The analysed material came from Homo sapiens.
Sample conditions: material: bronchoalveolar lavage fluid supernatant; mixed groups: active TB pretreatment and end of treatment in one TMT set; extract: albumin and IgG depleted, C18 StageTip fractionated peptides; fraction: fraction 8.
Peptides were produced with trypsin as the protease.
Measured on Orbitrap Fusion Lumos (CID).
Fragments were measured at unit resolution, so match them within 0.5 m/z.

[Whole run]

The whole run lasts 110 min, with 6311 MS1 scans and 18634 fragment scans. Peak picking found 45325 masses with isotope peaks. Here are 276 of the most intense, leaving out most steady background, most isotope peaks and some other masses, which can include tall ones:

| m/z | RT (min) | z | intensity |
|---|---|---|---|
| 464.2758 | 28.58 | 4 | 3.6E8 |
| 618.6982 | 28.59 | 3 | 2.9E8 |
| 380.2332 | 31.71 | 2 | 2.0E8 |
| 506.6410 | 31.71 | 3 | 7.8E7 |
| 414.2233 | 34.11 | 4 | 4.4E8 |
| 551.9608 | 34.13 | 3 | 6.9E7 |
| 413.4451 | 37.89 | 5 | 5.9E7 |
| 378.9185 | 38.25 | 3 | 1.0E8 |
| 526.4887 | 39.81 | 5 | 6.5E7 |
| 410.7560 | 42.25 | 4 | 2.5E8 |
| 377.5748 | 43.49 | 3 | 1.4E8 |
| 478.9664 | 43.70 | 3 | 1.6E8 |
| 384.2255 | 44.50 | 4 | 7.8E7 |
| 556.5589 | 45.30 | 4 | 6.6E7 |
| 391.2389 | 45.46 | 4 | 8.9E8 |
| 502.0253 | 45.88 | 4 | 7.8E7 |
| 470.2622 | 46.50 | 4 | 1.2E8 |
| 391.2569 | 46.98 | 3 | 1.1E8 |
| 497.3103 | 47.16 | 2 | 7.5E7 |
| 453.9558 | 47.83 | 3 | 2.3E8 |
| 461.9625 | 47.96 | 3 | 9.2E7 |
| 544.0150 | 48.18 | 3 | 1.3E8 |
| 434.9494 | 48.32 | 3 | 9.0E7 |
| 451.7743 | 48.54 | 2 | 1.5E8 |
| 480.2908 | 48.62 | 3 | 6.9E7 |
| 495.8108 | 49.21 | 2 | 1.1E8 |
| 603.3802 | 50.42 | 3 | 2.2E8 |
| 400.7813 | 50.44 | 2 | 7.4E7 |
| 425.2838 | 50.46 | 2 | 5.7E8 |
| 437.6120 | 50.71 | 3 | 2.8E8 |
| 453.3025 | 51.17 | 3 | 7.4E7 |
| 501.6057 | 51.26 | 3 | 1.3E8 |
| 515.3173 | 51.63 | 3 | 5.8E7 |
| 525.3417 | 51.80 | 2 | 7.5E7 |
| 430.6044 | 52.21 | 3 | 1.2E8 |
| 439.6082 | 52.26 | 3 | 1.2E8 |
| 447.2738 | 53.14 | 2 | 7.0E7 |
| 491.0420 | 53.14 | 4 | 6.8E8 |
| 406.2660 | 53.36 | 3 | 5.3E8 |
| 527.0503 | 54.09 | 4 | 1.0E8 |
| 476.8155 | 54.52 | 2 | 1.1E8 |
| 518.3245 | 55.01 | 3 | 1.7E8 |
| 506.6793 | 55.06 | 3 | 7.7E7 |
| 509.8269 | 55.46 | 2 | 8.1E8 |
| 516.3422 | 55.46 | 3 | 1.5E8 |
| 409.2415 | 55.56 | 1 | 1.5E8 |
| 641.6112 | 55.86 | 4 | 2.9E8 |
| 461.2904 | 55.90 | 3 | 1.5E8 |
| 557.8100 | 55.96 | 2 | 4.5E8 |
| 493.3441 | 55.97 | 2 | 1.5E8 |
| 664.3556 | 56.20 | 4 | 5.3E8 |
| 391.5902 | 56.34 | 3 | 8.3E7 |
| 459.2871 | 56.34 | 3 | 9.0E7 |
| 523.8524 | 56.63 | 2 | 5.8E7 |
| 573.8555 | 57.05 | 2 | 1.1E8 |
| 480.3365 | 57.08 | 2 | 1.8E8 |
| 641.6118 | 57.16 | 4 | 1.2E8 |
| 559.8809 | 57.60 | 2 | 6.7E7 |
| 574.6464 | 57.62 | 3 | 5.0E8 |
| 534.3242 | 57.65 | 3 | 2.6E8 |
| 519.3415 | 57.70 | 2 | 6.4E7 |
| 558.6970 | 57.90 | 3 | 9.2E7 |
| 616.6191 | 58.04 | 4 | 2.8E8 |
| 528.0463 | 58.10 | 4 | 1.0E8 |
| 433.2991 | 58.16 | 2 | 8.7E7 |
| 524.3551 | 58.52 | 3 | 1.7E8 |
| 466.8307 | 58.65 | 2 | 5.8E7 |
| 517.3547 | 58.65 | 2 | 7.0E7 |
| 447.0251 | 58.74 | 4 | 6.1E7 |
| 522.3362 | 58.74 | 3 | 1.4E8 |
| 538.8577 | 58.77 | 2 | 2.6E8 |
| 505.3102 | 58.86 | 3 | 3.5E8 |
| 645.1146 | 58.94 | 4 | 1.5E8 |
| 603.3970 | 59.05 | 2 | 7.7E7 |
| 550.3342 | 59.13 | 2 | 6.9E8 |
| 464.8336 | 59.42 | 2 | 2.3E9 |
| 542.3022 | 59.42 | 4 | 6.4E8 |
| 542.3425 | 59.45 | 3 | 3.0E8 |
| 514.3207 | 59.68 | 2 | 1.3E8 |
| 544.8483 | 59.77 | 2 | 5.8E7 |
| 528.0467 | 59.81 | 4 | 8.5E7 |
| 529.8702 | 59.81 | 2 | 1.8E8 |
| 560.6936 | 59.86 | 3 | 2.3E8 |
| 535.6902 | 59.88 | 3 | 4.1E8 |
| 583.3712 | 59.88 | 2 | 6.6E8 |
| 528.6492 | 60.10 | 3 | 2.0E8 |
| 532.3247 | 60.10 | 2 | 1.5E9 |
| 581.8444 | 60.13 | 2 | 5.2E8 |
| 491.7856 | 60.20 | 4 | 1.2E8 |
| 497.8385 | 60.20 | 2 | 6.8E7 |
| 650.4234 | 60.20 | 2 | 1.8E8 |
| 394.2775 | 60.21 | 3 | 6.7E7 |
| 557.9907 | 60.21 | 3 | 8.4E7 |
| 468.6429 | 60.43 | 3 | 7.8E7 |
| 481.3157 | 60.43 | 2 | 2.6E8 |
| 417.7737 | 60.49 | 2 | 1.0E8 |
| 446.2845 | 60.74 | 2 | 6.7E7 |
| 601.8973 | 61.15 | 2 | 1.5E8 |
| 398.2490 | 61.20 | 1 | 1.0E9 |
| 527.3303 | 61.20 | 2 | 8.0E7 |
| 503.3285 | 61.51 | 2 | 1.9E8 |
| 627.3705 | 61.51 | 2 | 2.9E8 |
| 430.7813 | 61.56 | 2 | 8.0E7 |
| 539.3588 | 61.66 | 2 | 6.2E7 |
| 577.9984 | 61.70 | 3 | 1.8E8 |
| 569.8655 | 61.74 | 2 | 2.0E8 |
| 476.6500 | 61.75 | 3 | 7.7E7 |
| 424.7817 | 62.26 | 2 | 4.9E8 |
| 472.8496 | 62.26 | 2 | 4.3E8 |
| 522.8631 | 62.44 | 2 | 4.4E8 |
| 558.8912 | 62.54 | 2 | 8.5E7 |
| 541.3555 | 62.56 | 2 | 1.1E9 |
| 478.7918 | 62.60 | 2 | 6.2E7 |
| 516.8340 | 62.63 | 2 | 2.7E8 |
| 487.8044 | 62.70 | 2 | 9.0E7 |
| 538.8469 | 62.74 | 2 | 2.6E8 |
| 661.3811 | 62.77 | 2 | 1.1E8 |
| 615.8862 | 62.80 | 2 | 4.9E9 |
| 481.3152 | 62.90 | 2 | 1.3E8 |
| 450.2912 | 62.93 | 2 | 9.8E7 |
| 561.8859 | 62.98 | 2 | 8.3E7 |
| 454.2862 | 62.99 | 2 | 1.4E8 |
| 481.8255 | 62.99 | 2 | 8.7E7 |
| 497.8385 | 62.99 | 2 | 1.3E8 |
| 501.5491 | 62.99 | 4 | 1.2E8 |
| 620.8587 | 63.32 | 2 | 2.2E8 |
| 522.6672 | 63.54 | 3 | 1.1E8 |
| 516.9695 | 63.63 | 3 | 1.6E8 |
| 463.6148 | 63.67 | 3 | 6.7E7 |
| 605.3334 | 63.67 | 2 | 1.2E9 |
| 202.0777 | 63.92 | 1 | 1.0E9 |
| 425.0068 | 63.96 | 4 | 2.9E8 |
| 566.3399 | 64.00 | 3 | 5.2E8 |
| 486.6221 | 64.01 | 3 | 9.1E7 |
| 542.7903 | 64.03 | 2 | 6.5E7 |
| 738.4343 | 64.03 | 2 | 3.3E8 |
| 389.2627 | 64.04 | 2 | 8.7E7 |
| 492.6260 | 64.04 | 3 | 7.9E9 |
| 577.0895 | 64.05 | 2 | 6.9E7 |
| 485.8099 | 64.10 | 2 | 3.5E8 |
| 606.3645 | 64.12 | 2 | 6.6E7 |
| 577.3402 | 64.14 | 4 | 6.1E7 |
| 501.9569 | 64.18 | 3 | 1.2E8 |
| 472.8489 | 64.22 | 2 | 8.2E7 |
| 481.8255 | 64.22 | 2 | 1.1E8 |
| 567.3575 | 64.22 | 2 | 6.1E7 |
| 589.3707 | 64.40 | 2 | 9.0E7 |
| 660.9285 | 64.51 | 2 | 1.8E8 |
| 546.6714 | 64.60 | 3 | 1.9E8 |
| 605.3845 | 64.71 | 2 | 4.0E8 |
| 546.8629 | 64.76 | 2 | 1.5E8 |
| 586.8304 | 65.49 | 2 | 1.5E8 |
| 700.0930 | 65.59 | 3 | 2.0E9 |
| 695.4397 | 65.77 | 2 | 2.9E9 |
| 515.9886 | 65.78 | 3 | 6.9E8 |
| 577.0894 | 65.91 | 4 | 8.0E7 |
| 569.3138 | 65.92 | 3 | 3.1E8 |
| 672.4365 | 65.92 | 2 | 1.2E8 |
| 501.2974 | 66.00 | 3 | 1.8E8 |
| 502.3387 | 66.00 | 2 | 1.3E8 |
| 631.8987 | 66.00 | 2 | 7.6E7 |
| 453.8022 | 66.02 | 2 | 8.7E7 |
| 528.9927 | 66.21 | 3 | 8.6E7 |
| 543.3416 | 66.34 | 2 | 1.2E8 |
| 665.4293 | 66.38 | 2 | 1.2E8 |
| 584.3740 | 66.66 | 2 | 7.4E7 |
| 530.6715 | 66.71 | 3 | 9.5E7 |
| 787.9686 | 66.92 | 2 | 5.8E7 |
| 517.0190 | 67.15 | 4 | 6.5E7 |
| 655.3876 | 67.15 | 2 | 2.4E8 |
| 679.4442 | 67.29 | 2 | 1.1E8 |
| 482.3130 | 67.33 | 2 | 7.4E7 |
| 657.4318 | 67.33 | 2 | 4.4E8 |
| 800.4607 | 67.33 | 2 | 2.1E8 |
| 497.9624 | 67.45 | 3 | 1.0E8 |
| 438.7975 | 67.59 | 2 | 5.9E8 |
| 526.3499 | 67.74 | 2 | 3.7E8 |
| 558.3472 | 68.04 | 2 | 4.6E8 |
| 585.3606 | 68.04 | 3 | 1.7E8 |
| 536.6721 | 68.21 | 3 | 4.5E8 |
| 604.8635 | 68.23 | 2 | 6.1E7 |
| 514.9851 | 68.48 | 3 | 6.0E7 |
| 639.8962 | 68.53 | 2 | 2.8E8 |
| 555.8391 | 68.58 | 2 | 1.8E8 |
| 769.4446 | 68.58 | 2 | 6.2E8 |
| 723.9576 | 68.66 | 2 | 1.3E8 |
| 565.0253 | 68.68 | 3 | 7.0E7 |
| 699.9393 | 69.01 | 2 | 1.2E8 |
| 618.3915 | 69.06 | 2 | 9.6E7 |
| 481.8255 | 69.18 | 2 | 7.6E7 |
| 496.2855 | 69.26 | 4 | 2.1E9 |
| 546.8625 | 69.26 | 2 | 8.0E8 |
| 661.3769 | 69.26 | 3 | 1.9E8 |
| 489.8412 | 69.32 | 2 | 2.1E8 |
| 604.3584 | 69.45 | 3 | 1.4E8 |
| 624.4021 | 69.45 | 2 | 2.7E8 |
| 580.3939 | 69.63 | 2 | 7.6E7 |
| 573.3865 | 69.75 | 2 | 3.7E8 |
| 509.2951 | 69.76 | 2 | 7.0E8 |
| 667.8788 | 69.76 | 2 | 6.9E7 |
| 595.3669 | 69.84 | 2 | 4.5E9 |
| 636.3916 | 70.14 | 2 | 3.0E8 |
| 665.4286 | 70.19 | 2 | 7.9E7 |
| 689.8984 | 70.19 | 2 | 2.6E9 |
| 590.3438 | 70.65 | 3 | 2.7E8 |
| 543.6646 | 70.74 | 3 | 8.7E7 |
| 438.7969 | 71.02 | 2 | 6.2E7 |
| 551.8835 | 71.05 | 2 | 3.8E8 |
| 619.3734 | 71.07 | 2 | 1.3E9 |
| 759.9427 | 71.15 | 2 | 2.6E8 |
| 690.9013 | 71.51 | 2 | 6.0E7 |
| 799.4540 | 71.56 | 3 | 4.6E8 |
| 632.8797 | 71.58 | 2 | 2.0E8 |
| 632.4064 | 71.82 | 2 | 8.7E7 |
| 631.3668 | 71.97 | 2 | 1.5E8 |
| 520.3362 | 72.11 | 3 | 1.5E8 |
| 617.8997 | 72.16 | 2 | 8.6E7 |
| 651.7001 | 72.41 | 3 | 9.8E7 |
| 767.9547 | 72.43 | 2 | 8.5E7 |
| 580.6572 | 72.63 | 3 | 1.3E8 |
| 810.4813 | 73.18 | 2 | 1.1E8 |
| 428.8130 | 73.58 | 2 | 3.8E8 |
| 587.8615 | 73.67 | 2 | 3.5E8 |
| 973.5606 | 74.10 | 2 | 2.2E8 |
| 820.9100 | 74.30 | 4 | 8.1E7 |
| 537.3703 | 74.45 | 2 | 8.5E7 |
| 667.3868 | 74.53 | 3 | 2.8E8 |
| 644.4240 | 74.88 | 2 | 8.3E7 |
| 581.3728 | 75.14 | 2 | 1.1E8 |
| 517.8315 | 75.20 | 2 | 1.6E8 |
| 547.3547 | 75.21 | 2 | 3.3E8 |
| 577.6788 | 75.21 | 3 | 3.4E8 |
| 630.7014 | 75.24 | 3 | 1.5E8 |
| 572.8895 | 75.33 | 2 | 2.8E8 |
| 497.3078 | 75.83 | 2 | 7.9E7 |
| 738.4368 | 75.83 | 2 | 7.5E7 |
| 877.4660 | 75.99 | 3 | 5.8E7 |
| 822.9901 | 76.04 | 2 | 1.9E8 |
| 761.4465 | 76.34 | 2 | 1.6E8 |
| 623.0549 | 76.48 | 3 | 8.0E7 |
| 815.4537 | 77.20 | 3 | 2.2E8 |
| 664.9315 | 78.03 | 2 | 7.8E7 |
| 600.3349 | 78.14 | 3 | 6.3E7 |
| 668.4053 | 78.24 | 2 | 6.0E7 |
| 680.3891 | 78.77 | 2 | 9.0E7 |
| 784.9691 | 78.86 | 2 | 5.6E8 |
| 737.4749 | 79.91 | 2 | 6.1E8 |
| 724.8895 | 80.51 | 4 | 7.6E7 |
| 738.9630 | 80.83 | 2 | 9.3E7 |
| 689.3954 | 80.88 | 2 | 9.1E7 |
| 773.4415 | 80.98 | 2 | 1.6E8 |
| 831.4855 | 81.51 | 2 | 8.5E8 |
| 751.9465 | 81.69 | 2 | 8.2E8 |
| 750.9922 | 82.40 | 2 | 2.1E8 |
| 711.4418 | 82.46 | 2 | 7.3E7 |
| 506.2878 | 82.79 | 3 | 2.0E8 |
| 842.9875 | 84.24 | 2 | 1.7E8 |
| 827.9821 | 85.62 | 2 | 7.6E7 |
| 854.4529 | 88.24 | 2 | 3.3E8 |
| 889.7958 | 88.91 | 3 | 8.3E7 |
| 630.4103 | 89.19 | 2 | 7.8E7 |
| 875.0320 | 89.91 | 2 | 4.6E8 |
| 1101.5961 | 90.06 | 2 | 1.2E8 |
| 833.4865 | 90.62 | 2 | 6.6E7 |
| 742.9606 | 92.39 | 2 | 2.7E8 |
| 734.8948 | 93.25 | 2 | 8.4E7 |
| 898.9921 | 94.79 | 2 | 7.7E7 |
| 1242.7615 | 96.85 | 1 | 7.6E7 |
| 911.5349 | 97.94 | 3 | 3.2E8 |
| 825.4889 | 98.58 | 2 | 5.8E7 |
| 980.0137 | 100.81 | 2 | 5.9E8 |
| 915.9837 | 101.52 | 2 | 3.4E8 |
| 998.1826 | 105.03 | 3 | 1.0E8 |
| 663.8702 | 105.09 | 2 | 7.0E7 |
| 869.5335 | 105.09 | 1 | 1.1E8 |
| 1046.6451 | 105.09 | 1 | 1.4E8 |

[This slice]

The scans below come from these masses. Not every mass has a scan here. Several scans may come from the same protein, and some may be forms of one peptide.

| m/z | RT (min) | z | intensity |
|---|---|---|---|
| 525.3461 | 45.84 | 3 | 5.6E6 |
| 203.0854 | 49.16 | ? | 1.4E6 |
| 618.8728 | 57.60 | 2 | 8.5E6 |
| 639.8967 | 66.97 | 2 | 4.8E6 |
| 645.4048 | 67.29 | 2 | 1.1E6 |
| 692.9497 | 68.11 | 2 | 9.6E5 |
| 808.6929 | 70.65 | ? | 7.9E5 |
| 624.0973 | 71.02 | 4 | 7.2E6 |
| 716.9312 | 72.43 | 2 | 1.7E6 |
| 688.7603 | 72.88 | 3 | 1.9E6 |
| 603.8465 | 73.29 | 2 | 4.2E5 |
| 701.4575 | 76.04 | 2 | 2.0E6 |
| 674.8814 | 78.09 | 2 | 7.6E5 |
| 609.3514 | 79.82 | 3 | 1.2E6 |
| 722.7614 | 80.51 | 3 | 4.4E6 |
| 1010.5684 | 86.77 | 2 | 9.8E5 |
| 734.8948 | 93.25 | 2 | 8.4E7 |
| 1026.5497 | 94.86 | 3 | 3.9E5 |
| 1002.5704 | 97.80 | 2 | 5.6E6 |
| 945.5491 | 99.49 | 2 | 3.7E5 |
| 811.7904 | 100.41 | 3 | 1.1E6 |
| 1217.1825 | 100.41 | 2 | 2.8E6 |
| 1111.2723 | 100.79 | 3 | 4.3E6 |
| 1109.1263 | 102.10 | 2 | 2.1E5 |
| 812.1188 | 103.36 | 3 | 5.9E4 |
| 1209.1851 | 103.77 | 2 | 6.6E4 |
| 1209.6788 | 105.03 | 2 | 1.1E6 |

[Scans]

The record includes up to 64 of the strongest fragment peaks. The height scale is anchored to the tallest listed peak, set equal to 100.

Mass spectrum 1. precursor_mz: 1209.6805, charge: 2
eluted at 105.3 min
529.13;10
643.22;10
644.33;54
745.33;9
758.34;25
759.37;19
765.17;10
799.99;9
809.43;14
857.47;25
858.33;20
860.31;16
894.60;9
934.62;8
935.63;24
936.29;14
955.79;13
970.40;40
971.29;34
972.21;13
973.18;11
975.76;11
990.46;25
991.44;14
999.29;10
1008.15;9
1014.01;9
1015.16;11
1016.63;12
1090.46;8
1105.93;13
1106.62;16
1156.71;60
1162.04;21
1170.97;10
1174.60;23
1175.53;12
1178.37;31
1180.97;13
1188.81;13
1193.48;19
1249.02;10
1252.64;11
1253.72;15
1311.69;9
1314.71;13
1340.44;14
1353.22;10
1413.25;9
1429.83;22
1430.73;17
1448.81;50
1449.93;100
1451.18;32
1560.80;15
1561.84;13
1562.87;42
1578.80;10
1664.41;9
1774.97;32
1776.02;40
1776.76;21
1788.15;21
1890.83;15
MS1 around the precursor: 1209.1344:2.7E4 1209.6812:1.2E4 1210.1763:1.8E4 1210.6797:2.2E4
Putative peptide: (tmt)-ISVN(deam)NVLPVFDNLMQQK(tmt) (prob. 90%); or (tmt)-ISVNN(deam)VLPVFDNLMQQK(tmt) (prob. 10%)
Same sequence; the site is what is uncertain.
Peak assignments (top candidate):
* 990.46 = y6
* 1252.64 = y8
* 1448.81 = y10
* 1561.84 = y11
* 1774.97 = y13
* 644.33 = b4
* 758.34 = b5
* 857.47 = b6
* 970.40 = b7
* 745.33 = y4-H2O
* 991.44 = y6 M+1
* 1776.02 = y13 M+1

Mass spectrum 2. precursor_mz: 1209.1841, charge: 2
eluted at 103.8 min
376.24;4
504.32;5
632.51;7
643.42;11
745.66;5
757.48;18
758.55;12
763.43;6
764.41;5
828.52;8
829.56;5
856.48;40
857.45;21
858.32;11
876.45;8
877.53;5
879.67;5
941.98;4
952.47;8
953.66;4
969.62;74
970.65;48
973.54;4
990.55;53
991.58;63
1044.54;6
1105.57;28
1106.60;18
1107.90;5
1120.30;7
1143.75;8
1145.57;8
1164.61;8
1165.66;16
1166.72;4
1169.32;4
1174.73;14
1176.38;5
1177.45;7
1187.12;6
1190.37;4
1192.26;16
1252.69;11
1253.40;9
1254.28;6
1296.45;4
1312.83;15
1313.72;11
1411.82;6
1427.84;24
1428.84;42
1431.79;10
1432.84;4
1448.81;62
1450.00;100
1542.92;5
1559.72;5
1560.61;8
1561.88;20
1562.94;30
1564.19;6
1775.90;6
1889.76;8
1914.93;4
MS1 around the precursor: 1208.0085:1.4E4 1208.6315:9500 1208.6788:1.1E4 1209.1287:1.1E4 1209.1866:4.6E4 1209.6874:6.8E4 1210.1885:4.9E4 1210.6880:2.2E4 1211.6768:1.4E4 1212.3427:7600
Against scan 1, this peptide measures about 0.99 Da lighter. Recurring here: that scan's y6, y8, y10 and y11.
Putative peptide: (tmt)-ISVNNVLPVFDNLMQQK(tmt) (prob. 99%)
Peak assignments:
* 376.24 = y1
* 504.32 = y2
* 632.51 = y3
* 763.43 = y4
* 876.45 = y5
* 990.55 = y6
* 1105.57 = y7
* 1252.69 = y8
* 1448.81 = y10
* 1561.88 = y11
* 643.42 = b4
* 757.48 = b5
* 856.48 = b6
* 969.62 = b7
* 1165.66 = b9
* 1312.83 = b10
* 1427.84 = b11
* 973.54 = y6-NH3
* 1431.79 = y10-NH3
* 952.47 = b7-NH3
* 828.52 = a6
* 857.45 = b6 M+1
* 877.53 = y5 M+1
* 953.66 = b7-NH3 M+1
* 970.65 = b7 M+1
* 1106.60 = y7 M+1
* 1166.72 = b9 M+1
* 1313.72 = b10 M+1
* 1432.84 = y10-NH3 M+1

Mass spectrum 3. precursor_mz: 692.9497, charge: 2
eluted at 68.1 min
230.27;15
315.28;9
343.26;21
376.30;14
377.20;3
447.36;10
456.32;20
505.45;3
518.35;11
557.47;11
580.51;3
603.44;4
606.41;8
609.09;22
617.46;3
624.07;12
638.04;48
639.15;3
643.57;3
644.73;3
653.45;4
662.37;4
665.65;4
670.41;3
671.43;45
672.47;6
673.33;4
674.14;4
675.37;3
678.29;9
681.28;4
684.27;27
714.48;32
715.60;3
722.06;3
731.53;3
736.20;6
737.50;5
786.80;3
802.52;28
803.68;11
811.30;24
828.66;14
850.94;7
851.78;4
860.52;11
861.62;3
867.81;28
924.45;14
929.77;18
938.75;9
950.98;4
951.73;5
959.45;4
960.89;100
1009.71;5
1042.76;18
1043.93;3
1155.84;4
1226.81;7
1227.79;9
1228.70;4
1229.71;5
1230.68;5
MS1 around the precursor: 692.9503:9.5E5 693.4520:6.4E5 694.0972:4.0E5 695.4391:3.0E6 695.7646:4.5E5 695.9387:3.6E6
Putative peptide: (tmt)-ILTNPVAAK(tmt) (prob. 99%)
Peak assignments:
* 376.30 = y1
* 447.36 = y2
* 518.35 = y3
* 617.46 = y4
* 714.48 = y5
* 828.66 = y6
* 929.77 = y7
* 1042.76 = y8
* 343.26 = b1
* 456.32 = b2
* 557.47 = b3
* 671.43 = b4
* 867.81 = b6
* 938.75 = b7
* 1009.71 = b8
* 653.45 = b4-H2O
* 315.28 = a1
* 643.57 = a4
* 684.27 = parent-H2O^2
* 377.20 = y1 M+1
* 672.47 = b4 M+1
* 715.60 = y5 M+1
* 1043.93 = y8 M+1

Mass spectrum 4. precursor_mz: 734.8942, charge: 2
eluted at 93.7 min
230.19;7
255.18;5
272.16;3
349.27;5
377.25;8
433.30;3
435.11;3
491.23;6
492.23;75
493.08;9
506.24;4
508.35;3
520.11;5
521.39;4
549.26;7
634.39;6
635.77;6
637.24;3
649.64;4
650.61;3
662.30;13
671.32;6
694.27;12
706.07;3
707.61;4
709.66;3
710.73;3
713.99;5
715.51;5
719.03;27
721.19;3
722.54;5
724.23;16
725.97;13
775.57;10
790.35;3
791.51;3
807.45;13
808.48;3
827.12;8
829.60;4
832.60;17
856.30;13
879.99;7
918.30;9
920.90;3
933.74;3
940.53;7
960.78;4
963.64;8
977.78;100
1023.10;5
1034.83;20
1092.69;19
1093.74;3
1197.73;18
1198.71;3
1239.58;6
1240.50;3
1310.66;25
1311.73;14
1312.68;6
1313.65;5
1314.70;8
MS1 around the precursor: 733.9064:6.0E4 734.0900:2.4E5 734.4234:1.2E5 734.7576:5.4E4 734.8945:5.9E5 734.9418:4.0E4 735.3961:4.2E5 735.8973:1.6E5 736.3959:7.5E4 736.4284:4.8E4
Putative peptide: (tmt)-FDGILGMAYPR (prob. 99%)
Peak assignments:
* 272.16 = y2
* 506.24 = y4
* 694.27 = y6
* 807.45 = y7
* 977.78 = y9
* 1092.69 = y10
* 377.25 = b1
* 492.23 = b2
* 549.26 = b3
* 662.30 = b4
* 775.57 = b5
* 832.60 = b6
* 963.64 = b7
* 1034.83 = b8
* 1197.73 = b9
* 255.18 = y2-NH3
* 349.27 = a1
* 521.39 = a3
* 634.39 = a4
* 725.97 = parent-H2O^2
* 493.08 = b2 M+1
* 808.48 = y7 M+1
* 1093.74 = y10 M+1
* 1198.71 = b9 M+1

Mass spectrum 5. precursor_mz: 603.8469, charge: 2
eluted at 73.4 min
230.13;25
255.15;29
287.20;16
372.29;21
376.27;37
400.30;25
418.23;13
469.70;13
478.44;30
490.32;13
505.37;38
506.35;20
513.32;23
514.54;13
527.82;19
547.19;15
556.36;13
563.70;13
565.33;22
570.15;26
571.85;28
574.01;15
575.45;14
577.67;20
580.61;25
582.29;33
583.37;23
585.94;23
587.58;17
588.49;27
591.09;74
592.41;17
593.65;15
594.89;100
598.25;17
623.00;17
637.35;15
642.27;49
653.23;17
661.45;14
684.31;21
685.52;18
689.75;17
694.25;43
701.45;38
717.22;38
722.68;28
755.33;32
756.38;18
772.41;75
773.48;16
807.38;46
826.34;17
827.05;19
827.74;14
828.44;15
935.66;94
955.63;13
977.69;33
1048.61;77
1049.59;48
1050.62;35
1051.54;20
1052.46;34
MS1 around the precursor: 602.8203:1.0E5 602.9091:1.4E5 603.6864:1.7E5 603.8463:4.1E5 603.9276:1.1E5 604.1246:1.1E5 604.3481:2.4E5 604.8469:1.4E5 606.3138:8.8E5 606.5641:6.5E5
Against scan 4, the neutral mass is about 262.09 Da lighter. Recurring here: scan 4's y6 and y7. Moved by the same mass: that scan's b3 to 287.20 (b1 here), b4 to 400.30 (b2 here), b5 to 513.32 (b3 here), b6 to 570.15 (b4 here), b7 to 701.45 (b5 here).
Putative peptide: (tmt)-GILGMAYPR (prob. 99%)
Peak assignments:
* 637.35 = y5
* 694.25 = y6
* 807.38 = y7
* 287.20 = b1
* 400.30 = b2
* 513.32 = b3
* 570.15 = b4
* 701.45 = b5
* 772.41 = b6
* 935.66 = b7
* 255.15 = y2-NH3
* 418.23 = y3-NH3
* 372.29 = a2
* 594.89 = parent-H2O^2
* 773.48 = b6 M+1

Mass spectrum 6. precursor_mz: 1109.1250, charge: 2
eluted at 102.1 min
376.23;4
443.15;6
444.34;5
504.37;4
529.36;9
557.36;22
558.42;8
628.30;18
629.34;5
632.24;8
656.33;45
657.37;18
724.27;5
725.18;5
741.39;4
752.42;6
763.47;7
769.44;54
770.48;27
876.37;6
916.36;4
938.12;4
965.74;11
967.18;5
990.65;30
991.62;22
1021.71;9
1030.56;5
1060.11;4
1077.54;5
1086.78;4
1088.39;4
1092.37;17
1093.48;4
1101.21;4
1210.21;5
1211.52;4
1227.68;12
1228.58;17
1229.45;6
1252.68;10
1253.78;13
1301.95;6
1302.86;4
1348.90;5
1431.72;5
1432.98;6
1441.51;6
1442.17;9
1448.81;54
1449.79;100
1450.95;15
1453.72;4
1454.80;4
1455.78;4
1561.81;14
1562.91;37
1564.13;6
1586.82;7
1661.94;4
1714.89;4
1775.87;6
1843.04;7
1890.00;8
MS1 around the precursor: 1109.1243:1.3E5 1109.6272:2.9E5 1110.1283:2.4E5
Compared with scan 2, the neutral mass is about 200.12 Da lighter. Recurring here: that scan's y1, y2, y4, y6, y8, y10 and y11. Moved by the same mass: scan 2's b4 to 443.15 (b2 here), b5 to 557.36 (b3 here), b6 to 656.33 (b4 here), b7 to 769.44 (b5 here), b9 to 965.74 (b7 here).
Putative peptide: (tmt)-VNNVLPVFDNLMQQK(tmt) (prob. 99%)
Peak assignments:
* 376.23 = y1
* 504.37 = y2
* 763.47 = y4
* 990.65 = y6
* 1252.68 = y8
* 1448.81 = y10
* 1561.81 = y11
* 443.15 = b2
* 557.36 = b3
* 656.33 = b4
* 769.44 = b5
* 965.74 = b7
* 1227.68 = b9
* 1454.80 = b11
* 1431.72 = y10-NH3
* 752.42 = b5-NH3
* 529.36 = a3
* 628.30 = a4
* 741.39 = a5
* 558.42 = b3 M+1
* 657.37 = b4 M+1
* 770.48 = b5 M+1
* 991.62 = y6 M+1
* 1455.78 = b11 M+1

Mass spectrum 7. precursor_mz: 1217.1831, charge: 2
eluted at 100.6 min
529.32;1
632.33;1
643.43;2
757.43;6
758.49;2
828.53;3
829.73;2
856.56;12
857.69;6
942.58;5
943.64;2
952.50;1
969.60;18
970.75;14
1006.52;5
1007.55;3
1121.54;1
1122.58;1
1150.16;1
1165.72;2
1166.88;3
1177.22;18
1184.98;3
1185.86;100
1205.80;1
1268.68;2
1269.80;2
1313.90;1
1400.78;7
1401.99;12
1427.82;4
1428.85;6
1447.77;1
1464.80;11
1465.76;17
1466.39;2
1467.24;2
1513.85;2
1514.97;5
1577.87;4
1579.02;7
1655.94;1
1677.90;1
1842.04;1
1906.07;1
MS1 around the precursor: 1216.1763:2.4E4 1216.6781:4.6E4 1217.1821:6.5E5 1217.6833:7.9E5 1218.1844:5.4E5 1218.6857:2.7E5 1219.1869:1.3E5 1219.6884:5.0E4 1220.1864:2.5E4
Against scan 2, this peptide measures about 16.00 Da heavier. Recurring here: that scan's b4, b5, b6, b7, b9, b11 and y3. Moved by the same mass: that scan's y6 to 1006.52, y7 to 1121.54, y10 to 1464.80, y11 to 1577.87.
Putative peptide: (tmt)-ISVNNVLPVFDNLM(ox)QQK(tmt) (prob. 99%)
Peak assignments:
* 632.33 = y3
* 1006.52 = y6
* 1121.54 = y7
* 1464.80 = y10
* 1577.87 = y11
* 529.32 = b3
* 643.43 = b4
* 757.43 = b5
* 856.56 = b6
* 969.60 = b7
* 1165.72 = b9
* 1427.82 = b11
* 1447.77 = y10-NH3
* 828.53 = a6
* 1513.85 = a12
* 758.49 = b5 M+1
* 857.69 = b6 M+1
* 970.75 = b7 M+1
* 1007.55 = y6 M+1

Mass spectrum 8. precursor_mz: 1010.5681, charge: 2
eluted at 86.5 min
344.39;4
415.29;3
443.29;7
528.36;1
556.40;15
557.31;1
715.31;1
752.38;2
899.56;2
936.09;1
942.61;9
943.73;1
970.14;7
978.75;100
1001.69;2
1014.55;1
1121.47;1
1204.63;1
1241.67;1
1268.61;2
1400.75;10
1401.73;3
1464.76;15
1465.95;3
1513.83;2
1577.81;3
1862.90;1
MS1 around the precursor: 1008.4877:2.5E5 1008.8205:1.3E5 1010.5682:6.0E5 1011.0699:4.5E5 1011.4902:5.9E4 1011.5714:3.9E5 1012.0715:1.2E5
Relative to scan 7, the neutral mass is about 413.23 Da lighter. The peaks in common include scan 7's y10 and y11. Shifted by that mass: scan 7's b5 to 344.39 (b1 here), b6 to 443.29 (b2 here), b7 to 556.40 (b3 here), b9 to 752.38 (b5 here), b11 to 1014.55 (b7 here).
Putative peptide: (tmt)-NVLPVFDNLM(ox)QQK(tmt) (prob. 99%)
Peak assignments:
* 1268.61 = y8
* 1464.76 = y10
* 1577.81 = y11
* 344.39 = b1
* 443.29 = b2
* 556.40 = b3
* 752.38 = b5
* 899.56 = b6
* 1014.55 = b7
* 1241.67 = b9
* 415.29 = a2
* 528.36 = a3
* 557.31 = b3 M+1
* 1465.95 = y10 M+1

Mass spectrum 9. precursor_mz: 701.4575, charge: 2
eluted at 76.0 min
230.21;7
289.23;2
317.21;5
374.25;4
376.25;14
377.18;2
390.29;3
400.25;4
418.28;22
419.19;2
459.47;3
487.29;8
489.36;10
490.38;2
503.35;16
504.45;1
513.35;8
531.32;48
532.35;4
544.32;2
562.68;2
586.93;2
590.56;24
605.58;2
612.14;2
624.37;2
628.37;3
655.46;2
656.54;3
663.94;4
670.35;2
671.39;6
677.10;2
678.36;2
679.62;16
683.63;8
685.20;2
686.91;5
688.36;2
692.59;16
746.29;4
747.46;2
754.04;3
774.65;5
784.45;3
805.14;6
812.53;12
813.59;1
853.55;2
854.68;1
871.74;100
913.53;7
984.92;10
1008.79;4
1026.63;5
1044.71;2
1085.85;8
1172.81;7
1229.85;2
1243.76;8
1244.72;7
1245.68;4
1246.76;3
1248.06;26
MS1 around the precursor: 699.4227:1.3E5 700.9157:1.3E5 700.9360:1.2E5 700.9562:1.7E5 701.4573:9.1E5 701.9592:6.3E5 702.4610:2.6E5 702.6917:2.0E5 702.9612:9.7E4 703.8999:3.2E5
Putative peptide: (tmt)-STLPAITLK(tmt) (prob. 99%)
Peak assignments:
* 376.25 = y1
* 489.36 = y2
* 590.56 = y3
* 774.65 = y5
* 871.74 = y6
* 1085.85 = y8
* 317.21 = b1
* 418.28 = b2
* 531.32 = b3
* 628.37 = b4
* 812.53 = b6
* 913.53 = b7
* 1026.63 = b8
* 853.55 = y6-H2O
* 400.25 = b2-H2O
* 513.35 = b3-H2O
* 1008.79 = b8-H2O
* 289.23 = a1
* 390.29 = a2
* 503.35 = a3
* 692.59 = parent-H2O^2
* 377.18 = y1 M+1
* 419.19 = b2 M+1
* 490.38 = y2 M+1
* 532.35 = b3 M+1
* 813.59 = b6 M+1
* 854.68 = y6-H2O M+1

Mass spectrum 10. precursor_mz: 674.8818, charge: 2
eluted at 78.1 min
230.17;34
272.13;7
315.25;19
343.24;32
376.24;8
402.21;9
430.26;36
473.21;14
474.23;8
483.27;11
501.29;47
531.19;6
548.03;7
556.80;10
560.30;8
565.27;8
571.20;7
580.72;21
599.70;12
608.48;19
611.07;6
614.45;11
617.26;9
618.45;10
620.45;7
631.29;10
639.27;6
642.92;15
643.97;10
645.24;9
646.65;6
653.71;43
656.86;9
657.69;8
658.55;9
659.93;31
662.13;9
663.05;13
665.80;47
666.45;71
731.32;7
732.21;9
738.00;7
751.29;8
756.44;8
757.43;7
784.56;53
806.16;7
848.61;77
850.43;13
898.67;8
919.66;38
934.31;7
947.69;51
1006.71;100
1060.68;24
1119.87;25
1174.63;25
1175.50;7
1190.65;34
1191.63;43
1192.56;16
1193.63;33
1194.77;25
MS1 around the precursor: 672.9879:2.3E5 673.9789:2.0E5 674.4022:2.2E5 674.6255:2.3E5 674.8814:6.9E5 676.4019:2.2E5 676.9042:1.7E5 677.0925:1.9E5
Putative peptide: (tmt)-LSAPWYLNR (prob. 99%)
Peak assignments:
* 402.21 = y3
* 565.27 = y4
* 751.29 = y5
* 376.24 = y5^2
* 848.61 = y6
* 919.66 = y7
* 1006.71 = y8
* 343.24 = b1
* 430.26 = b2
* 501.29 = b3
* 784.56 = b5
* 947.69 = b6
* 1060.68 = b7
* 1174.63 = b8
* 272.13 = y2-NH3
* 483.27 = b3-H2O
* 315.25 = a1
* 473.21 = a3
* 756.44 = a5
* 665.80 = parent-H2O^2
* 1175.50 = b8 M+1

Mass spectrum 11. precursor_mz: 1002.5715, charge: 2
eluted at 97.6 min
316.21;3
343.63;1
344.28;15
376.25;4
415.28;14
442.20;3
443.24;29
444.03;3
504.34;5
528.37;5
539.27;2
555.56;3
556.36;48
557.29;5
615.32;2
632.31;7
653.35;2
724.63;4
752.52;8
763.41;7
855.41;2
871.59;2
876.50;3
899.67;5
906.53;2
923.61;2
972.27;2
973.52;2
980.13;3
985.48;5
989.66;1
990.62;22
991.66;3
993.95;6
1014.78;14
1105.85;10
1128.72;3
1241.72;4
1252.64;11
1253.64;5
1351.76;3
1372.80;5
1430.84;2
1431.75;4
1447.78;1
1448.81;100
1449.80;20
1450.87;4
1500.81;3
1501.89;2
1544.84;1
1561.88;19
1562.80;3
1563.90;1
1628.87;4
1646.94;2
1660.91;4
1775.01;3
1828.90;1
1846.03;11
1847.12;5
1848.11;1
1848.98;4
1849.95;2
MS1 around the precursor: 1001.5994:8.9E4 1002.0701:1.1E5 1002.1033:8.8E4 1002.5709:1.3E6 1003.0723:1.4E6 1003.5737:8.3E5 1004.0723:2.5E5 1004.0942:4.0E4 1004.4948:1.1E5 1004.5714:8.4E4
Compared with scan 8, the neutral mass is about 15.99 Da lighter. Recurring here: scan 8's b1, b2, b3, b5, b6, b7 and b9. Shifted by that mass: scan 8's y8 to 1252.64, y10 to 1448.81, y11 to 1561.88.
Putative peptide: (tmt)-NVLPVFDNLMQQK(tmt) (prob. 99%)
Peak assignments:
* 376.25 = y1
* 504.34 = y2
* 632.31 = y3
* 763.41 = y4
* 876.50 = y5
* 990.62 = y6
* 1252.64 = y8
* 1351.76 = y9
* 1448.81 = y10
* 1561.88 = y11
* 1660.91 = y12
* 344.28 = b1
* 443.24 = b2
* 556.36 = b3
* 752.52 = b5
* 899.67 = b6
* 1014.78 = b7
* 1128.72 = b8
* 1241.72 = b9
* 1372.80 = b10
* 1500.81 = b11
* 1628.87 = b12
* 973.52 = y6-NH3
* 1430.84 = y10-H2O
* 1431.75 = y10-NH3
* 1544.84 = y11-NH3
* 539.27 = b3-NH3
* 316.21 = a1
* 415.28 = a2
* 528.37 = a3
* 724.63 = a5
* 871.59 = a6
* 557.29 = b3 M+1
* 991.66 = y6 M+1
* 1253.64 = y8 M+1
* 1449.80 = y10 M+1
* 1501.89 = b11 M+1
* 1562.80 = y11 M+1

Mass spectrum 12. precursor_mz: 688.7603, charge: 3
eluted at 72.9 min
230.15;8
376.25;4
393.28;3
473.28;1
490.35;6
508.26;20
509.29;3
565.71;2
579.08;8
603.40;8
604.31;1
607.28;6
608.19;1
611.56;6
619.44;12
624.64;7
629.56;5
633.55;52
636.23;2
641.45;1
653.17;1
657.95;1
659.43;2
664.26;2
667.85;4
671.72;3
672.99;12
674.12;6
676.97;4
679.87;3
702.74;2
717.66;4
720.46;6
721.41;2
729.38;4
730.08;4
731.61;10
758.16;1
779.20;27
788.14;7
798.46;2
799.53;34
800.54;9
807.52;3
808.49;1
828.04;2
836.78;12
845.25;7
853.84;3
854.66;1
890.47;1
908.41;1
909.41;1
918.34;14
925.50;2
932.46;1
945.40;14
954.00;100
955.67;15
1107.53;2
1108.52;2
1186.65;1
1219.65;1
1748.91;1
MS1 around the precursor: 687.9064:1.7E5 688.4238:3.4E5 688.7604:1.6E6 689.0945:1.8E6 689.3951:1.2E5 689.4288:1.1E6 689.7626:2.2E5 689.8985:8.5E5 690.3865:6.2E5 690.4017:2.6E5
Putative peptide: (tmt)-YDVLSTK(tmt)PVLNK(tmt) (prob. 99%)
Peak assignments:
* 376.25 = y1
* 490.35 = y2
* 603.40 = y3
* 799.53 = y5
* 579.08 = y6^2
* 629.56 = y7^2
* 729.38 = y9^2
* 836.78 = y11^2
* 393.28 = b1
* 508.26 = b2
* 607.28 = b3
* 720.46 = b4
* 807.52 = b5
* 908.41 = b6
* 633.55 = b7^2
* 731.61 = b9^2
* 788.14 = b10^2
* 845.25 = b11^2
* 672.99 = y8^2 or b8-H2O^2
* 779.20 = y10^2 or b10-H2O^2
* 509.29 = b2 M+1
* 604.31 = y3 M+1
* 608.19 = b3 M+1
* 721.41 = b4 M+1
* 800.54 = y5 M+1
* 808.49 = b5 M+1

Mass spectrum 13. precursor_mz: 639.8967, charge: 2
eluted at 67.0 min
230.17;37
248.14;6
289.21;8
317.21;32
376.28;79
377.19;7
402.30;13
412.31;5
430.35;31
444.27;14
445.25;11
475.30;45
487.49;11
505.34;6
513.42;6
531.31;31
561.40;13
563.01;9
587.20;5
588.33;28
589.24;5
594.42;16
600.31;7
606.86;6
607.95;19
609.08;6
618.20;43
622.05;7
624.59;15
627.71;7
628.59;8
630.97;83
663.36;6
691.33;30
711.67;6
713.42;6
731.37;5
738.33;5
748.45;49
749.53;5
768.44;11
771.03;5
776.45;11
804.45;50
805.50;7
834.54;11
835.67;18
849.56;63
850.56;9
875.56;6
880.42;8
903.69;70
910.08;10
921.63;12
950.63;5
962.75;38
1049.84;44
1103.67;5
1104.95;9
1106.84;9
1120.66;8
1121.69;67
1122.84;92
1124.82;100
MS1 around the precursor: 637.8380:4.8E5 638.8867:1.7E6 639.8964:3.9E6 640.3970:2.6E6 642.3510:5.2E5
Putative peptide: (tmt)-SLTC(cam)LVK(tmt) (prob. 99%)
Peak assignments:
* 376.28 = y1
* 475.30 = y2
* 588.33 = y3
* 748.45 = y4
* 849.56 = y5
* 962.75 = y6
* 317.21 = b1
* 430.35 = b2
* 531.31 = b3
* 691.33 = b4
* 804.45 = b5
* 731.37 = y4-NH3
* 412.31 = b2-H2O
* 513.42 = b3-H2O
* 289.21 = a1
* 402.30 = a2
* 663.36 = a4
* 776.45 = a5
* 875.56 = a6
* 630.97 = parent-H2O^2
* 377.19 = y1 M+1
* 589.24 = y3 M+1
* 749.53 = y4 M+1
* 805.50 = b5 M+1
* 850.56 = y5 M+1

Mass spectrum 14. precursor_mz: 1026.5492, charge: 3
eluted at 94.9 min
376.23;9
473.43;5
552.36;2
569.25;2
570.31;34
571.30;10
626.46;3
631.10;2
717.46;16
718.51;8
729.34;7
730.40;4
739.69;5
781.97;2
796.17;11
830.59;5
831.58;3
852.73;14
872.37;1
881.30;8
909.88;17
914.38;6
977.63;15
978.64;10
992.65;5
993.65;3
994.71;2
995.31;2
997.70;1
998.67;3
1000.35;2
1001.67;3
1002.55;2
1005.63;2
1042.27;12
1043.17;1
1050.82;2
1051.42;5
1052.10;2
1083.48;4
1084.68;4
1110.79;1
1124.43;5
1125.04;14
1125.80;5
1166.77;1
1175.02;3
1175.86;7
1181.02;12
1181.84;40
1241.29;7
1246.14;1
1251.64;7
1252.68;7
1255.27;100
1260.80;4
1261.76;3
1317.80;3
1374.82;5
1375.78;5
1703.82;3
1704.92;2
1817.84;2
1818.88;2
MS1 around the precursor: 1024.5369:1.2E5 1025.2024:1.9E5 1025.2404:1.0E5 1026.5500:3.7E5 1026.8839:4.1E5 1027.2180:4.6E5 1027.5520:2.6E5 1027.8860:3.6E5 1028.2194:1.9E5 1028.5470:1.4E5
Putative peptide: (tmt)-THTC(cam)PPC(cam)PAPELLGGPSVFLFPPK(tmt) (prob. 99%)
Peak assignments:
* 376.23 = y1
* 473.43 = y2
* 570.31 = y3
* 717.46 = y4
* 830.59 = y5
* 977.63 = y6
* 1260.80 = y9
* 1317.80 = y10
* 1374.82 = y11
* 1175.02 = y20^2
* 1255.27 = y21^2
* 729.34 = b4
* 1083.48 = b7
* 1251.64 = b9
* 626.46 = b9^2
* 796.17 = b12^2
* 1703.82 = b13
* 852.73 = b13^2
* 1817.84 = b15
* 909.88 = b15^2
* 1001.67 = b17^2
* 1125.04 = b19^2
* 1181.02 = b20^2
* 992.65 = b17-H2O^2
* 1042.27 = b18-H2O^2
* 571.30 = y3 M+1
* 718.51 = y4 M+1
* 730.40 = b4 M+1
* 831.58 = y5 M+1
* 978.64 = y6 M+1
* 1252.68 = b9 M+1
* 1261.76 = y9 M+1
* 1375.78 = y11 M+1
* 1704.92 = b13 M+1
* 1818.88 = b15 M+1

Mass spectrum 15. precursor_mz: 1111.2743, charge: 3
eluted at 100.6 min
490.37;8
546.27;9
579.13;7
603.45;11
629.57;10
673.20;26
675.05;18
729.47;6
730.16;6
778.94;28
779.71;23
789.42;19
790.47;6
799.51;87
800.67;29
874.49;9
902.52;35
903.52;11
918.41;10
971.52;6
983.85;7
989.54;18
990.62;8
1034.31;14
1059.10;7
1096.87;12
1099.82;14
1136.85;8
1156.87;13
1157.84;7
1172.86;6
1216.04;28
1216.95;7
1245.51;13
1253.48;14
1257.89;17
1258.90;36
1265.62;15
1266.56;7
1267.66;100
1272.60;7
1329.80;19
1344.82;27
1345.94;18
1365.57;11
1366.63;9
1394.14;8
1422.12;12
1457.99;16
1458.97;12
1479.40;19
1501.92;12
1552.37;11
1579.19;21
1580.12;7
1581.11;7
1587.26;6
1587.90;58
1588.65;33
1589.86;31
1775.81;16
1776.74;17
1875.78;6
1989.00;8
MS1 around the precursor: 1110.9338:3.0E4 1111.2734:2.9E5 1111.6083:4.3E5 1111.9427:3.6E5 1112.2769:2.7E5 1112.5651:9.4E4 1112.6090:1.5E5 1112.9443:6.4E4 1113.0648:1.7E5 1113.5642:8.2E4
Against scan 12, this peptide measures about 1267.54 Da heavier. Recurring here: that scan's y2, y3, y5, y6^2, y7^2 and y9^2. Moved by the same mass, divided by the ion's charge: scan 12's b2 to 1775.81 (b13 here), b9^2 to 1365.57 (b20^2 here), b10^2 to 1422.12 (b21^2 here).
Putative peptide: (tmt)-TSQENISFETMYDVLSTK(tmt)PVLNK(tmt) (prob. 99%)
Peak assignments:
* 490.37 = y2
* 603.45 = y3
* 799.51 = y5
* 1156.87 = y6
* 579.13 = y6^2
* 1257.89 = y7
* 629.57 = y7^2
* 1344.82 = y8
* 673.20 = y8^2
* 1457.99 = y9
* 729.47 = y9^2
* 778.94 = y10^2
* 918.41 = y12^2
* 983.85 = y13^2
* 1034.31 = y14^2
* 1216.04 = y17^2
* 1272.60 = y18^2
* 1394.14 = y20^2
* 546.27 = b3
* 789.42 = b5
* 902.52 = b6
* 989.54 = b7
* 1265.62 = b9
* 1775.81 = b13
* 1365.57 = b20^2
* 1422.12 = b21^2
* 971.52 = b7-H2O
* 874.49 = a6
* 790.47 = b5 M+1
* 800.67 = y5 M+1
* 903.52 = b6 M+1
* 990.62 = b7 M+1
* 1157.84 = y6 M+1
* 1266.56 = b9 M+1
* 1345.94 = y8 M+1
* 1458.97 = y9 M+1
* 1776.74 = b13 M+1

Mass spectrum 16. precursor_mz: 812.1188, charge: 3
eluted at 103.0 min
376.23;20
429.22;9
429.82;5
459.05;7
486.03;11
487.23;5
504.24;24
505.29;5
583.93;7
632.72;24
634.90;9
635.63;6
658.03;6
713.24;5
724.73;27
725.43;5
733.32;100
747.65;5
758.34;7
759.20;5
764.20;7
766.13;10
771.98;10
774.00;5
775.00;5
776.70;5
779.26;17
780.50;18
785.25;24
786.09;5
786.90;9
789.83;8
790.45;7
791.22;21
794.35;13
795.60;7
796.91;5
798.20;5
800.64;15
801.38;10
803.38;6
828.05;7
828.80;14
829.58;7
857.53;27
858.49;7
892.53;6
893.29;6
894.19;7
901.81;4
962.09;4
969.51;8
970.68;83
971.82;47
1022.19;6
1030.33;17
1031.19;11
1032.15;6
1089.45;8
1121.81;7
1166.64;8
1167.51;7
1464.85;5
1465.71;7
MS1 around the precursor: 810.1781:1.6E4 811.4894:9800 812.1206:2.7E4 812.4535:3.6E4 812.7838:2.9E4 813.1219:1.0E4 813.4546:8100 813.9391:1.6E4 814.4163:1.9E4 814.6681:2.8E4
Putative peptide: (tmt)-ISVNN(deam)VLPVFDNLM(ox)QQK(tmt) (prob. 50%); or (tmt)-ISVN(deam)NVLPVFDNLM(ox)QQK(tmt) (prob. 45%)
Same sequence; the site is what is uncertain.
Peak assignments (top candidate):
* 376.23 = y1
* 504.24 = y2
* 779.26 = y4
* 892.53 = y5
* 634.90 = y8^2
* 1464.85 = y10
* 733.32 = y10^2
* 789.83 = y11^2
* 758.34 = b5
* 857.53 = b6
* 429.22 = b6^2
* 970.68 = b7
* 486.03 = b7^2
* 1166.64 = b9
* 583.93 = b9^2
* 771.98 = b12^2
* 828.80 = b13^2
* 1030.33 = b16^2
* 780.50 = y11-H2O^2
* 505.29 = y2 M+1
* 858.49 = b6 M+1
* 971.82 = b7 M+1
* 1167.51 = b9 M+1

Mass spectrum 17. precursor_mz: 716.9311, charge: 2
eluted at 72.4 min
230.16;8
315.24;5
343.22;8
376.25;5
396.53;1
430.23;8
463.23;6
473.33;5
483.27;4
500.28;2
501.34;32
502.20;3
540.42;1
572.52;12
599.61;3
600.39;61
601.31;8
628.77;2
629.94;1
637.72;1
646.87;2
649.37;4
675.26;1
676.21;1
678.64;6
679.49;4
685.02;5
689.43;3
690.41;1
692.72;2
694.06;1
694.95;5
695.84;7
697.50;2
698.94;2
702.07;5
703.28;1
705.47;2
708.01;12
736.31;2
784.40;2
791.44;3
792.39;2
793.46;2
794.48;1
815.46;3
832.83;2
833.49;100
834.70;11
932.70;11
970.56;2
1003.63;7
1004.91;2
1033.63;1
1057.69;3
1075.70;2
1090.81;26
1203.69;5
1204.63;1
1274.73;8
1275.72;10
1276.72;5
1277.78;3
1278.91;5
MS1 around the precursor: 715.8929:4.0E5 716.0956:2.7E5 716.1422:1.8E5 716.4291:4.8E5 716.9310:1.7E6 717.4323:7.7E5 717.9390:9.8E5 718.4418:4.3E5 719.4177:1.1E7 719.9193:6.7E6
Putative peptide: (tmt)-ISAVPSWSK(tmt) (prob. 99%)
Peak assignments:
* 376.25 = y1
* 463.23 = y2
* 649.37 = y3
* 736.31 = y4
* 833.49 = y5
* 932.70 = y6
* 1003.63 = y7
* 343.22 = b1
* 430.23 = b2
* 501.34 = b3
* 600.39 = b4
* 697.50 = b5
* 784.40 = b6
* 970.56 = b7
* 1057.69 = b8
* 815.46 = y5-H2O
* 483.27 = b3-H2O
* 315.24 = a1
* 473.33 = a3
* 708.01 = parent-H2O^2
* 502.20 = b3 M+1
* 601.31 = b4 M+1

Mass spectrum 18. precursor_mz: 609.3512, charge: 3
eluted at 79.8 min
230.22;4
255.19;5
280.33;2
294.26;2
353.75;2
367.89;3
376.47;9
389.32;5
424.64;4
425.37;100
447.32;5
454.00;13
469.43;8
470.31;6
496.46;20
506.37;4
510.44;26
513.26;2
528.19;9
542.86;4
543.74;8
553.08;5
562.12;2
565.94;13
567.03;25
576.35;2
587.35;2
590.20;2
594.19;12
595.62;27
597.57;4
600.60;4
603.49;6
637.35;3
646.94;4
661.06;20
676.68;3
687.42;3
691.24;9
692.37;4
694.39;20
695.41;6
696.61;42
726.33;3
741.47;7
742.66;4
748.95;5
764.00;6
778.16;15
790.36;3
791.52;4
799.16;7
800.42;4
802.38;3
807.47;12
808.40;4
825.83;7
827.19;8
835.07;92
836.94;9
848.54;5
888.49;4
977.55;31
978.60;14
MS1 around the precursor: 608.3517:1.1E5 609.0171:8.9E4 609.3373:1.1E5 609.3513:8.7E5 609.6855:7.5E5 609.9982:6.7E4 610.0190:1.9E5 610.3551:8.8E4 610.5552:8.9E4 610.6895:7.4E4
Compared with scan 4, this peptide measures about 357.26 Da heavier. The peaks in common include that scan's y4, y6, y7 and y9.
Putative peptide: (tmt)-K(tmt)FDGILGMAYPR (prob. 99%)
Peak assignments:
* 506.37 = y4
* 637.35 = y5
* 694.39 = y6
* 807.47 = y7
* 977.55 = y9
* 587.35 = b1
* 425.37 = b3^2
* 454.00 = b4^2
* 510.44 = b5^2
* 567.03 = b6^2
* 595.62 = b7^2
* 661.06 = b8^2
* 696.61 = b9^2
* 778.16 = b10^2
* 255.19 = y2-NH3
* 695.41 = y6 M+1
* 808.40 = y7 M+1
* 978.60 = y9 M+1

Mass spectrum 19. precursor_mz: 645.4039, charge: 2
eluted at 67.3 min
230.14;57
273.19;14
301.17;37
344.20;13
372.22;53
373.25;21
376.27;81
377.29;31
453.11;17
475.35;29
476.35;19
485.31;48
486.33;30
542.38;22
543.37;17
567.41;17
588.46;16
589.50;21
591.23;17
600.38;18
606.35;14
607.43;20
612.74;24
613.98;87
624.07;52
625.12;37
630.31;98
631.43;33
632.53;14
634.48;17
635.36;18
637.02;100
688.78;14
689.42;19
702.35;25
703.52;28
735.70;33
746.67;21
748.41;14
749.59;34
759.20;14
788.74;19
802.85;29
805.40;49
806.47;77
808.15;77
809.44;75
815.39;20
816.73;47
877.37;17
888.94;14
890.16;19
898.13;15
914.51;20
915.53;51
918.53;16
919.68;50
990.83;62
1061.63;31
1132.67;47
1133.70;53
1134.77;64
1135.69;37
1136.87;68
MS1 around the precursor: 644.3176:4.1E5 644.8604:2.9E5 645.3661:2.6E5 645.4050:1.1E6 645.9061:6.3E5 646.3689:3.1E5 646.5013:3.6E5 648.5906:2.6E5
Putative peptide: (tmt)-AALGC(cam)LVK(tmt) (prob. 99%)
Peak assignments:
* 376.27 = y1
* 475.35 = y2
* 588.46 = y3
* 748.41 = y4
* 805.40 = y5
* 918.53 = y6
* 301.17 = b1
* 372.22 = b2
* 485.31 = b3
* 542.38 = b4
* 702.35 = b5
* 815.39 = b6
* 914.51 = b7
* 273.19 = a1
* 344.20 = a2

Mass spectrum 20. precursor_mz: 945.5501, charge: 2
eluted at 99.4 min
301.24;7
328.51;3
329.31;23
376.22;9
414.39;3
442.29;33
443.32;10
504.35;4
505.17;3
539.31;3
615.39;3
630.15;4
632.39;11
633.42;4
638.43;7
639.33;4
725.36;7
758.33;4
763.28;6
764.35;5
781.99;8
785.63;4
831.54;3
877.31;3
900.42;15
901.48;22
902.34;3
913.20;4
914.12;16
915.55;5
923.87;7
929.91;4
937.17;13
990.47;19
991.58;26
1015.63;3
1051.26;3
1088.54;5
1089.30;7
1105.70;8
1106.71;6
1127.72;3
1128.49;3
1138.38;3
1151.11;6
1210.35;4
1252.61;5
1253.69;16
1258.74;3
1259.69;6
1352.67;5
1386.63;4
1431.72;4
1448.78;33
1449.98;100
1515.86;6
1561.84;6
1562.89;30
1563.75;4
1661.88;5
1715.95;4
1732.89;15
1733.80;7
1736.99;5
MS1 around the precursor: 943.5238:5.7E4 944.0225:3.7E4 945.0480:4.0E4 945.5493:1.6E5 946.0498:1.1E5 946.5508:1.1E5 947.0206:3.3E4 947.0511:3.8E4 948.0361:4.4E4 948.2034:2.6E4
Against scan 11, the neutral mass is about 114.04 Da lighter. The peaks in common include that scan's y1, y2, y3, y4, y6, y8, y10 and y11. Shifted by that mass: scan 11's b2 to 329.31 (b1 here), b3 to 442.29 (b2 here), b5 to 638.43 (b4 here), b6 to 785.63 (b5 here), b7 to 900.42 (b6 here).
Putative peptide: (tmt)-VLPVFDNLMQQK(tmt) (prob. 99%)
Peak assignments:
* 376.22 = y1
* 504.35 = y2
* 632.39 = y3
* 763.28 = y4
* 990.47 = y6
* 1105.70 = y7
* 1252.61 = y8
* 1448.78 = y10
* 1561.84 = y11
* 329.31 = b1
* 442.29 = b2
* 539.31 = b3
* 638.43 = b4
* 785.63 = b5
* 900.42 = b6
* 1127.72 = b8
* 1258.74 = b9
* 1386.63 = b10
* 615.39 = y3-NH3
* 1088.54 = y7-NH3
* 1431.72 = y10-NH3
* 301.24 = a1
* 414.39 = a2
* 443.32 = b2 M+1
* 633.42 = y3 M+1
* 1106.71 = y7 M+1

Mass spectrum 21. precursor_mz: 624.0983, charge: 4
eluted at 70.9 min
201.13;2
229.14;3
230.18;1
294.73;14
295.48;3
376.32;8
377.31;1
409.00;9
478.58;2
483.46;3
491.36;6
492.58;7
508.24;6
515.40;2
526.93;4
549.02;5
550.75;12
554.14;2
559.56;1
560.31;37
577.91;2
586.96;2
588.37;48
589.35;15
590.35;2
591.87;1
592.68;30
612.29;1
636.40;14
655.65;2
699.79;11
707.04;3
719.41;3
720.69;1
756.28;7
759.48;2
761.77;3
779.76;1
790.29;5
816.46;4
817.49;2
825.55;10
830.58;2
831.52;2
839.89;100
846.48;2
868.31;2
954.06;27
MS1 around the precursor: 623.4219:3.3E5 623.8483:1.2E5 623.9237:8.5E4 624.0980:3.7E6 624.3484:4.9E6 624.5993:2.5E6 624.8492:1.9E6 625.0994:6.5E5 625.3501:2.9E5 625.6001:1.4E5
Putative peptide: no reliable match

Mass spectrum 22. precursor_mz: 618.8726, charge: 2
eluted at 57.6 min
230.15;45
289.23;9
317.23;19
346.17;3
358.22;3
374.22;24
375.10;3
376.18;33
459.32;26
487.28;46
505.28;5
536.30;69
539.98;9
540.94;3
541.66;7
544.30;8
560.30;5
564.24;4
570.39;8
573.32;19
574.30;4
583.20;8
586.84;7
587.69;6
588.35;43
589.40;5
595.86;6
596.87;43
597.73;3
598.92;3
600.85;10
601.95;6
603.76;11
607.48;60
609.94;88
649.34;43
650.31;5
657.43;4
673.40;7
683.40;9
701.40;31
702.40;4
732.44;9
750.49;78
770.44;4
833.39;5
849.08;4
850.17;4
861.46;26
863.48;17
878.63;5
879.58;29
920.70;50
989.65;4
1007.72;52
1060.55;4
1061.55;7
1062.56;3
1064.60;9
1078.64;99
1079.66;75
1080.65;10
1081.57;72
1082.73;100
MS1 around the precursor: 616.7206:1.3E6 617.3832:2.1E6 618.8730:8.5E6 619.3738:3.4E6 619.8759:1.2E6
Putative peptide: (tmt)-SGLTLC(cam)K(tmt) (prob. 99%)
Peak assignments:
* 376.18 = y1
* 536.30 = y2
* 649.34 = y3
* 750.49 = y4
* 863.48 = y5
* 920.70 = y6
* 317.23 = b1
* 374.22 = b2
* 487.28 = b3
* 588.35 = b4
* 701.40 = b5
* 861.46 = b6
* 358.22 = y1-H2O
* 732.44 = y4-H2O
* 570.39 = b4-H2O
* 683.40 = b5-H2O
* 289.23 = a1
* 346.17 = a2
* 459.32 = a3
* 673.40 = a5
* 609.94 = parent-H2O^2
* 375.10 = b2 M+1
* 589.40 = b4 M+1
* 650.31 = y3 M+1
* 702.40 = b5 M+1

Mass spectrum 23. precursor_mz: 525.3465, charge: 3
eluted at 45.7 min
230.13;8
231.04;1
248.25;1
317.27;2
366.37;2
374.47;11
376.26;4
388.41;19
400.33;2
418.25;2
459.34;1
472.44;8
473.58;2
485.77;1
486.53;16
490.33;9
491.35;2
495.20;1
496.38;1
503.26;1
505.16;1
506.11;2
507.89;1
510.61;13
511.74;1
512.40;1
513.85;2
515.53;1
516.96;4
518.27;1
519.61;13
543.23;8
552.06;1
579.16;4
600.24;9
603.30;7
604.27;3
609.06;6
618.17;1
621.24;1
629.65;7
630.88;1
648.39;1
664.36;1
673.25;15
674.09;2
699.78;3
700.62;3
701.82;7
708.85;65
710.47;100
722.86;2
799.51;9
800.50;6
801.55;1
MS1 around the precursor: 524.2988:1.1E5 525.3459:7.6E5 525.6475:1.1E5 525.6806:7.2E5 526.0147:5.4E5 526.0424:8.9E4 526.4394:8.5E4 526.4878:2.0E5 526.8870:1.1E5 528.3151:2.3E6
Against scan 12, the neutral mass is about 490.24 Da lighter. Shared peaks include that scan's y1, y2, y3, y5, y6^2 and y7^2. Moved by the same mass, divided by the ion's charge: scan 12's b7^2 to 388.41 (b3^2 here), b9^2 to 486.53 (b5^2 here), b11^2 to 600.24 (b7^2 here).
Putative peptide: (tmt)-STK(tmt)PVLNK(tmt) (prob. 99%)
Peak assignments:
* 376.26 = y1
* 490.33 = y2
* 603.30 = y3
* 799.51 = y5
* 579.16 = y6^2
* 629.65 = y7^2
* 388.41 = b3^2
* 486.53 = b5^2
* 600.24 = b7^2
* 519.61 = parent-H2O^3
* 491.35 = y2 M+1
* 800.50 = y5 M+1

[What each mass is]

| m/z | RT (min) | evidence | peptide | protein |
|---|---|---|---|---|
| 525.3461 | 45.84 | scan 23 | (tmt)-STK(tmt)PVLNK(tmt) | ASAH1 |
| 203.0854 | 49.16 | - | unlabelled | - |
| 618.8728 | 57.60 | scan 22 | (tmt)-SGLTLC(cam)K(tmt) | CTSD |
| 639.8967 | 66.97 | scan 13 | (tmt)-SLTC(cam)LVK(tmt) | Immunoglobulin gamma-1 heavy chain (P0DOX5) (or a close relative) |
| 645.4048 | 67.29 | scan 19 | (tmt)-AALGC(cam)LVK(tmt) | Immunoglobulin gamma-1 heavy chain (P0DOX5) (or a close relative) |
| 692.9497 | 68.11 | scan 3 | (tmt)-ILTNPVAAK(tmt) | TES |
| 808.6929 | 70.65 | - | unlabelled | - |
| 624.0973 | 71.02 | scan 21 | unlabelled | - |
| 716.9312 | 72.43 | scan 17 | (tmt)-ISAVPSWSK(tmt) | PTPA |
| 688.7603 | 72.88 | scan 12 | (tmt)-YDVLSTK(tmt)PVLNK(tmt) | ASAH1 |
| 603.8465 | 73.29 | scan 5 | (tmt)-GILGMAYPR | CTSD |
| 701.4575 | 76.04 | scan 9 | (tmt)-STLPAITLK(tmt) | CTSD |
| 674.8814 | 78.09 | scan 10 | (tmt)-LSAPWYLNR | HEXA |
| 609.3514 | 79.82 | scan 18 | (tmt)-K(tmt)FDGILGMAYPR | CTSD |
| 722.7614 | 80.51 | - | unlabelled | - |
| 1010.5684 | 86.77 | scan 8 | (tmt)-NVLPVFDNLM(ox)QQK(tmt) | CTSD |
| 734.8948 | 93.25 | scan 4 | (tmt)-FDGILGMAYPR | CTSD |
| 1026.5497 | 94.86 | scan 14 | (tmt)-THTC(cam)PPC(cam)PAPELLGGPSVFLFPPK(tmt) | Immunoglobulin gamma-1 heavy chain (P0DOX5) (or a close relative) |
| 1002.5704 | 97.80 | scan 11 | (tmt)-NVLPVFDNLMQQK(tmt) | CTSD |
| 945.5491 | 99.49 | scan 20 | (tmt)-VLPVFDNLMQQK(tmt) | CTSD |
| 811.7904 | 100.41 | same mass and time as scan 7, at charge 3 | (tmt)-ISVNNVLPVFDNLM(ox)QQK(tmt) | CTSD |
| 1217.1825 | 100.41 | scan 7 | (tmt)-ISVNNVLPVFDNLM(ox)QQK(tmt) | CTSD |
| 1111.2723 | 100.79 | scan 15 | (tmt)-TSQENISFETMYDVLSTK(tmt)PVLNK(tmt) | ASAH1 |
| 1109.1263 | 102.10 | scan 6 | (tmt)-VNNVLPVFDNLMQQK(tmt) | CTSD |
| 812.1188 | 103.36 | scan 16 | (tmt)-ISVNN(deam)VLPVFDNLM(ox)QQK(tmt) (site uncertain) | CTSD |
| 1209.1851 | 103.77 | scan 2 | (tmt)-ISVNNVLPVFDNLMQQK(tmt) | CTSD |
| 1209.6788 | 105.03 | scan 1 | (tmt)-ISVN(deam)NVLPVFDNLMQQK(tmt) (site uncertain) | CTSD |

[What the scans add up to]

- Scans 1, 2, 4, 5, 6, 7, 8, 9, 11, 16, 18, 20 and 22: 9 peptides of Cathepsin D (CTSD, P07339). These scans cover residues 194-222, 281-287 and 333-341 of its 412 residues.
- Scans 12, 15 and 23: 3 peptides of Acid ceramidase (ASAH1, Q13510). These scans cover residues 344-366 of its 395 residues.
- Scans 13, 14 and 19: 3 peptides of Immunoglobulin gamma-1 heavy chain (P0DOX5). These scans cover residues 142-149, 225-248 and 366-372 of its 449 residues. Each could also come from a close relative.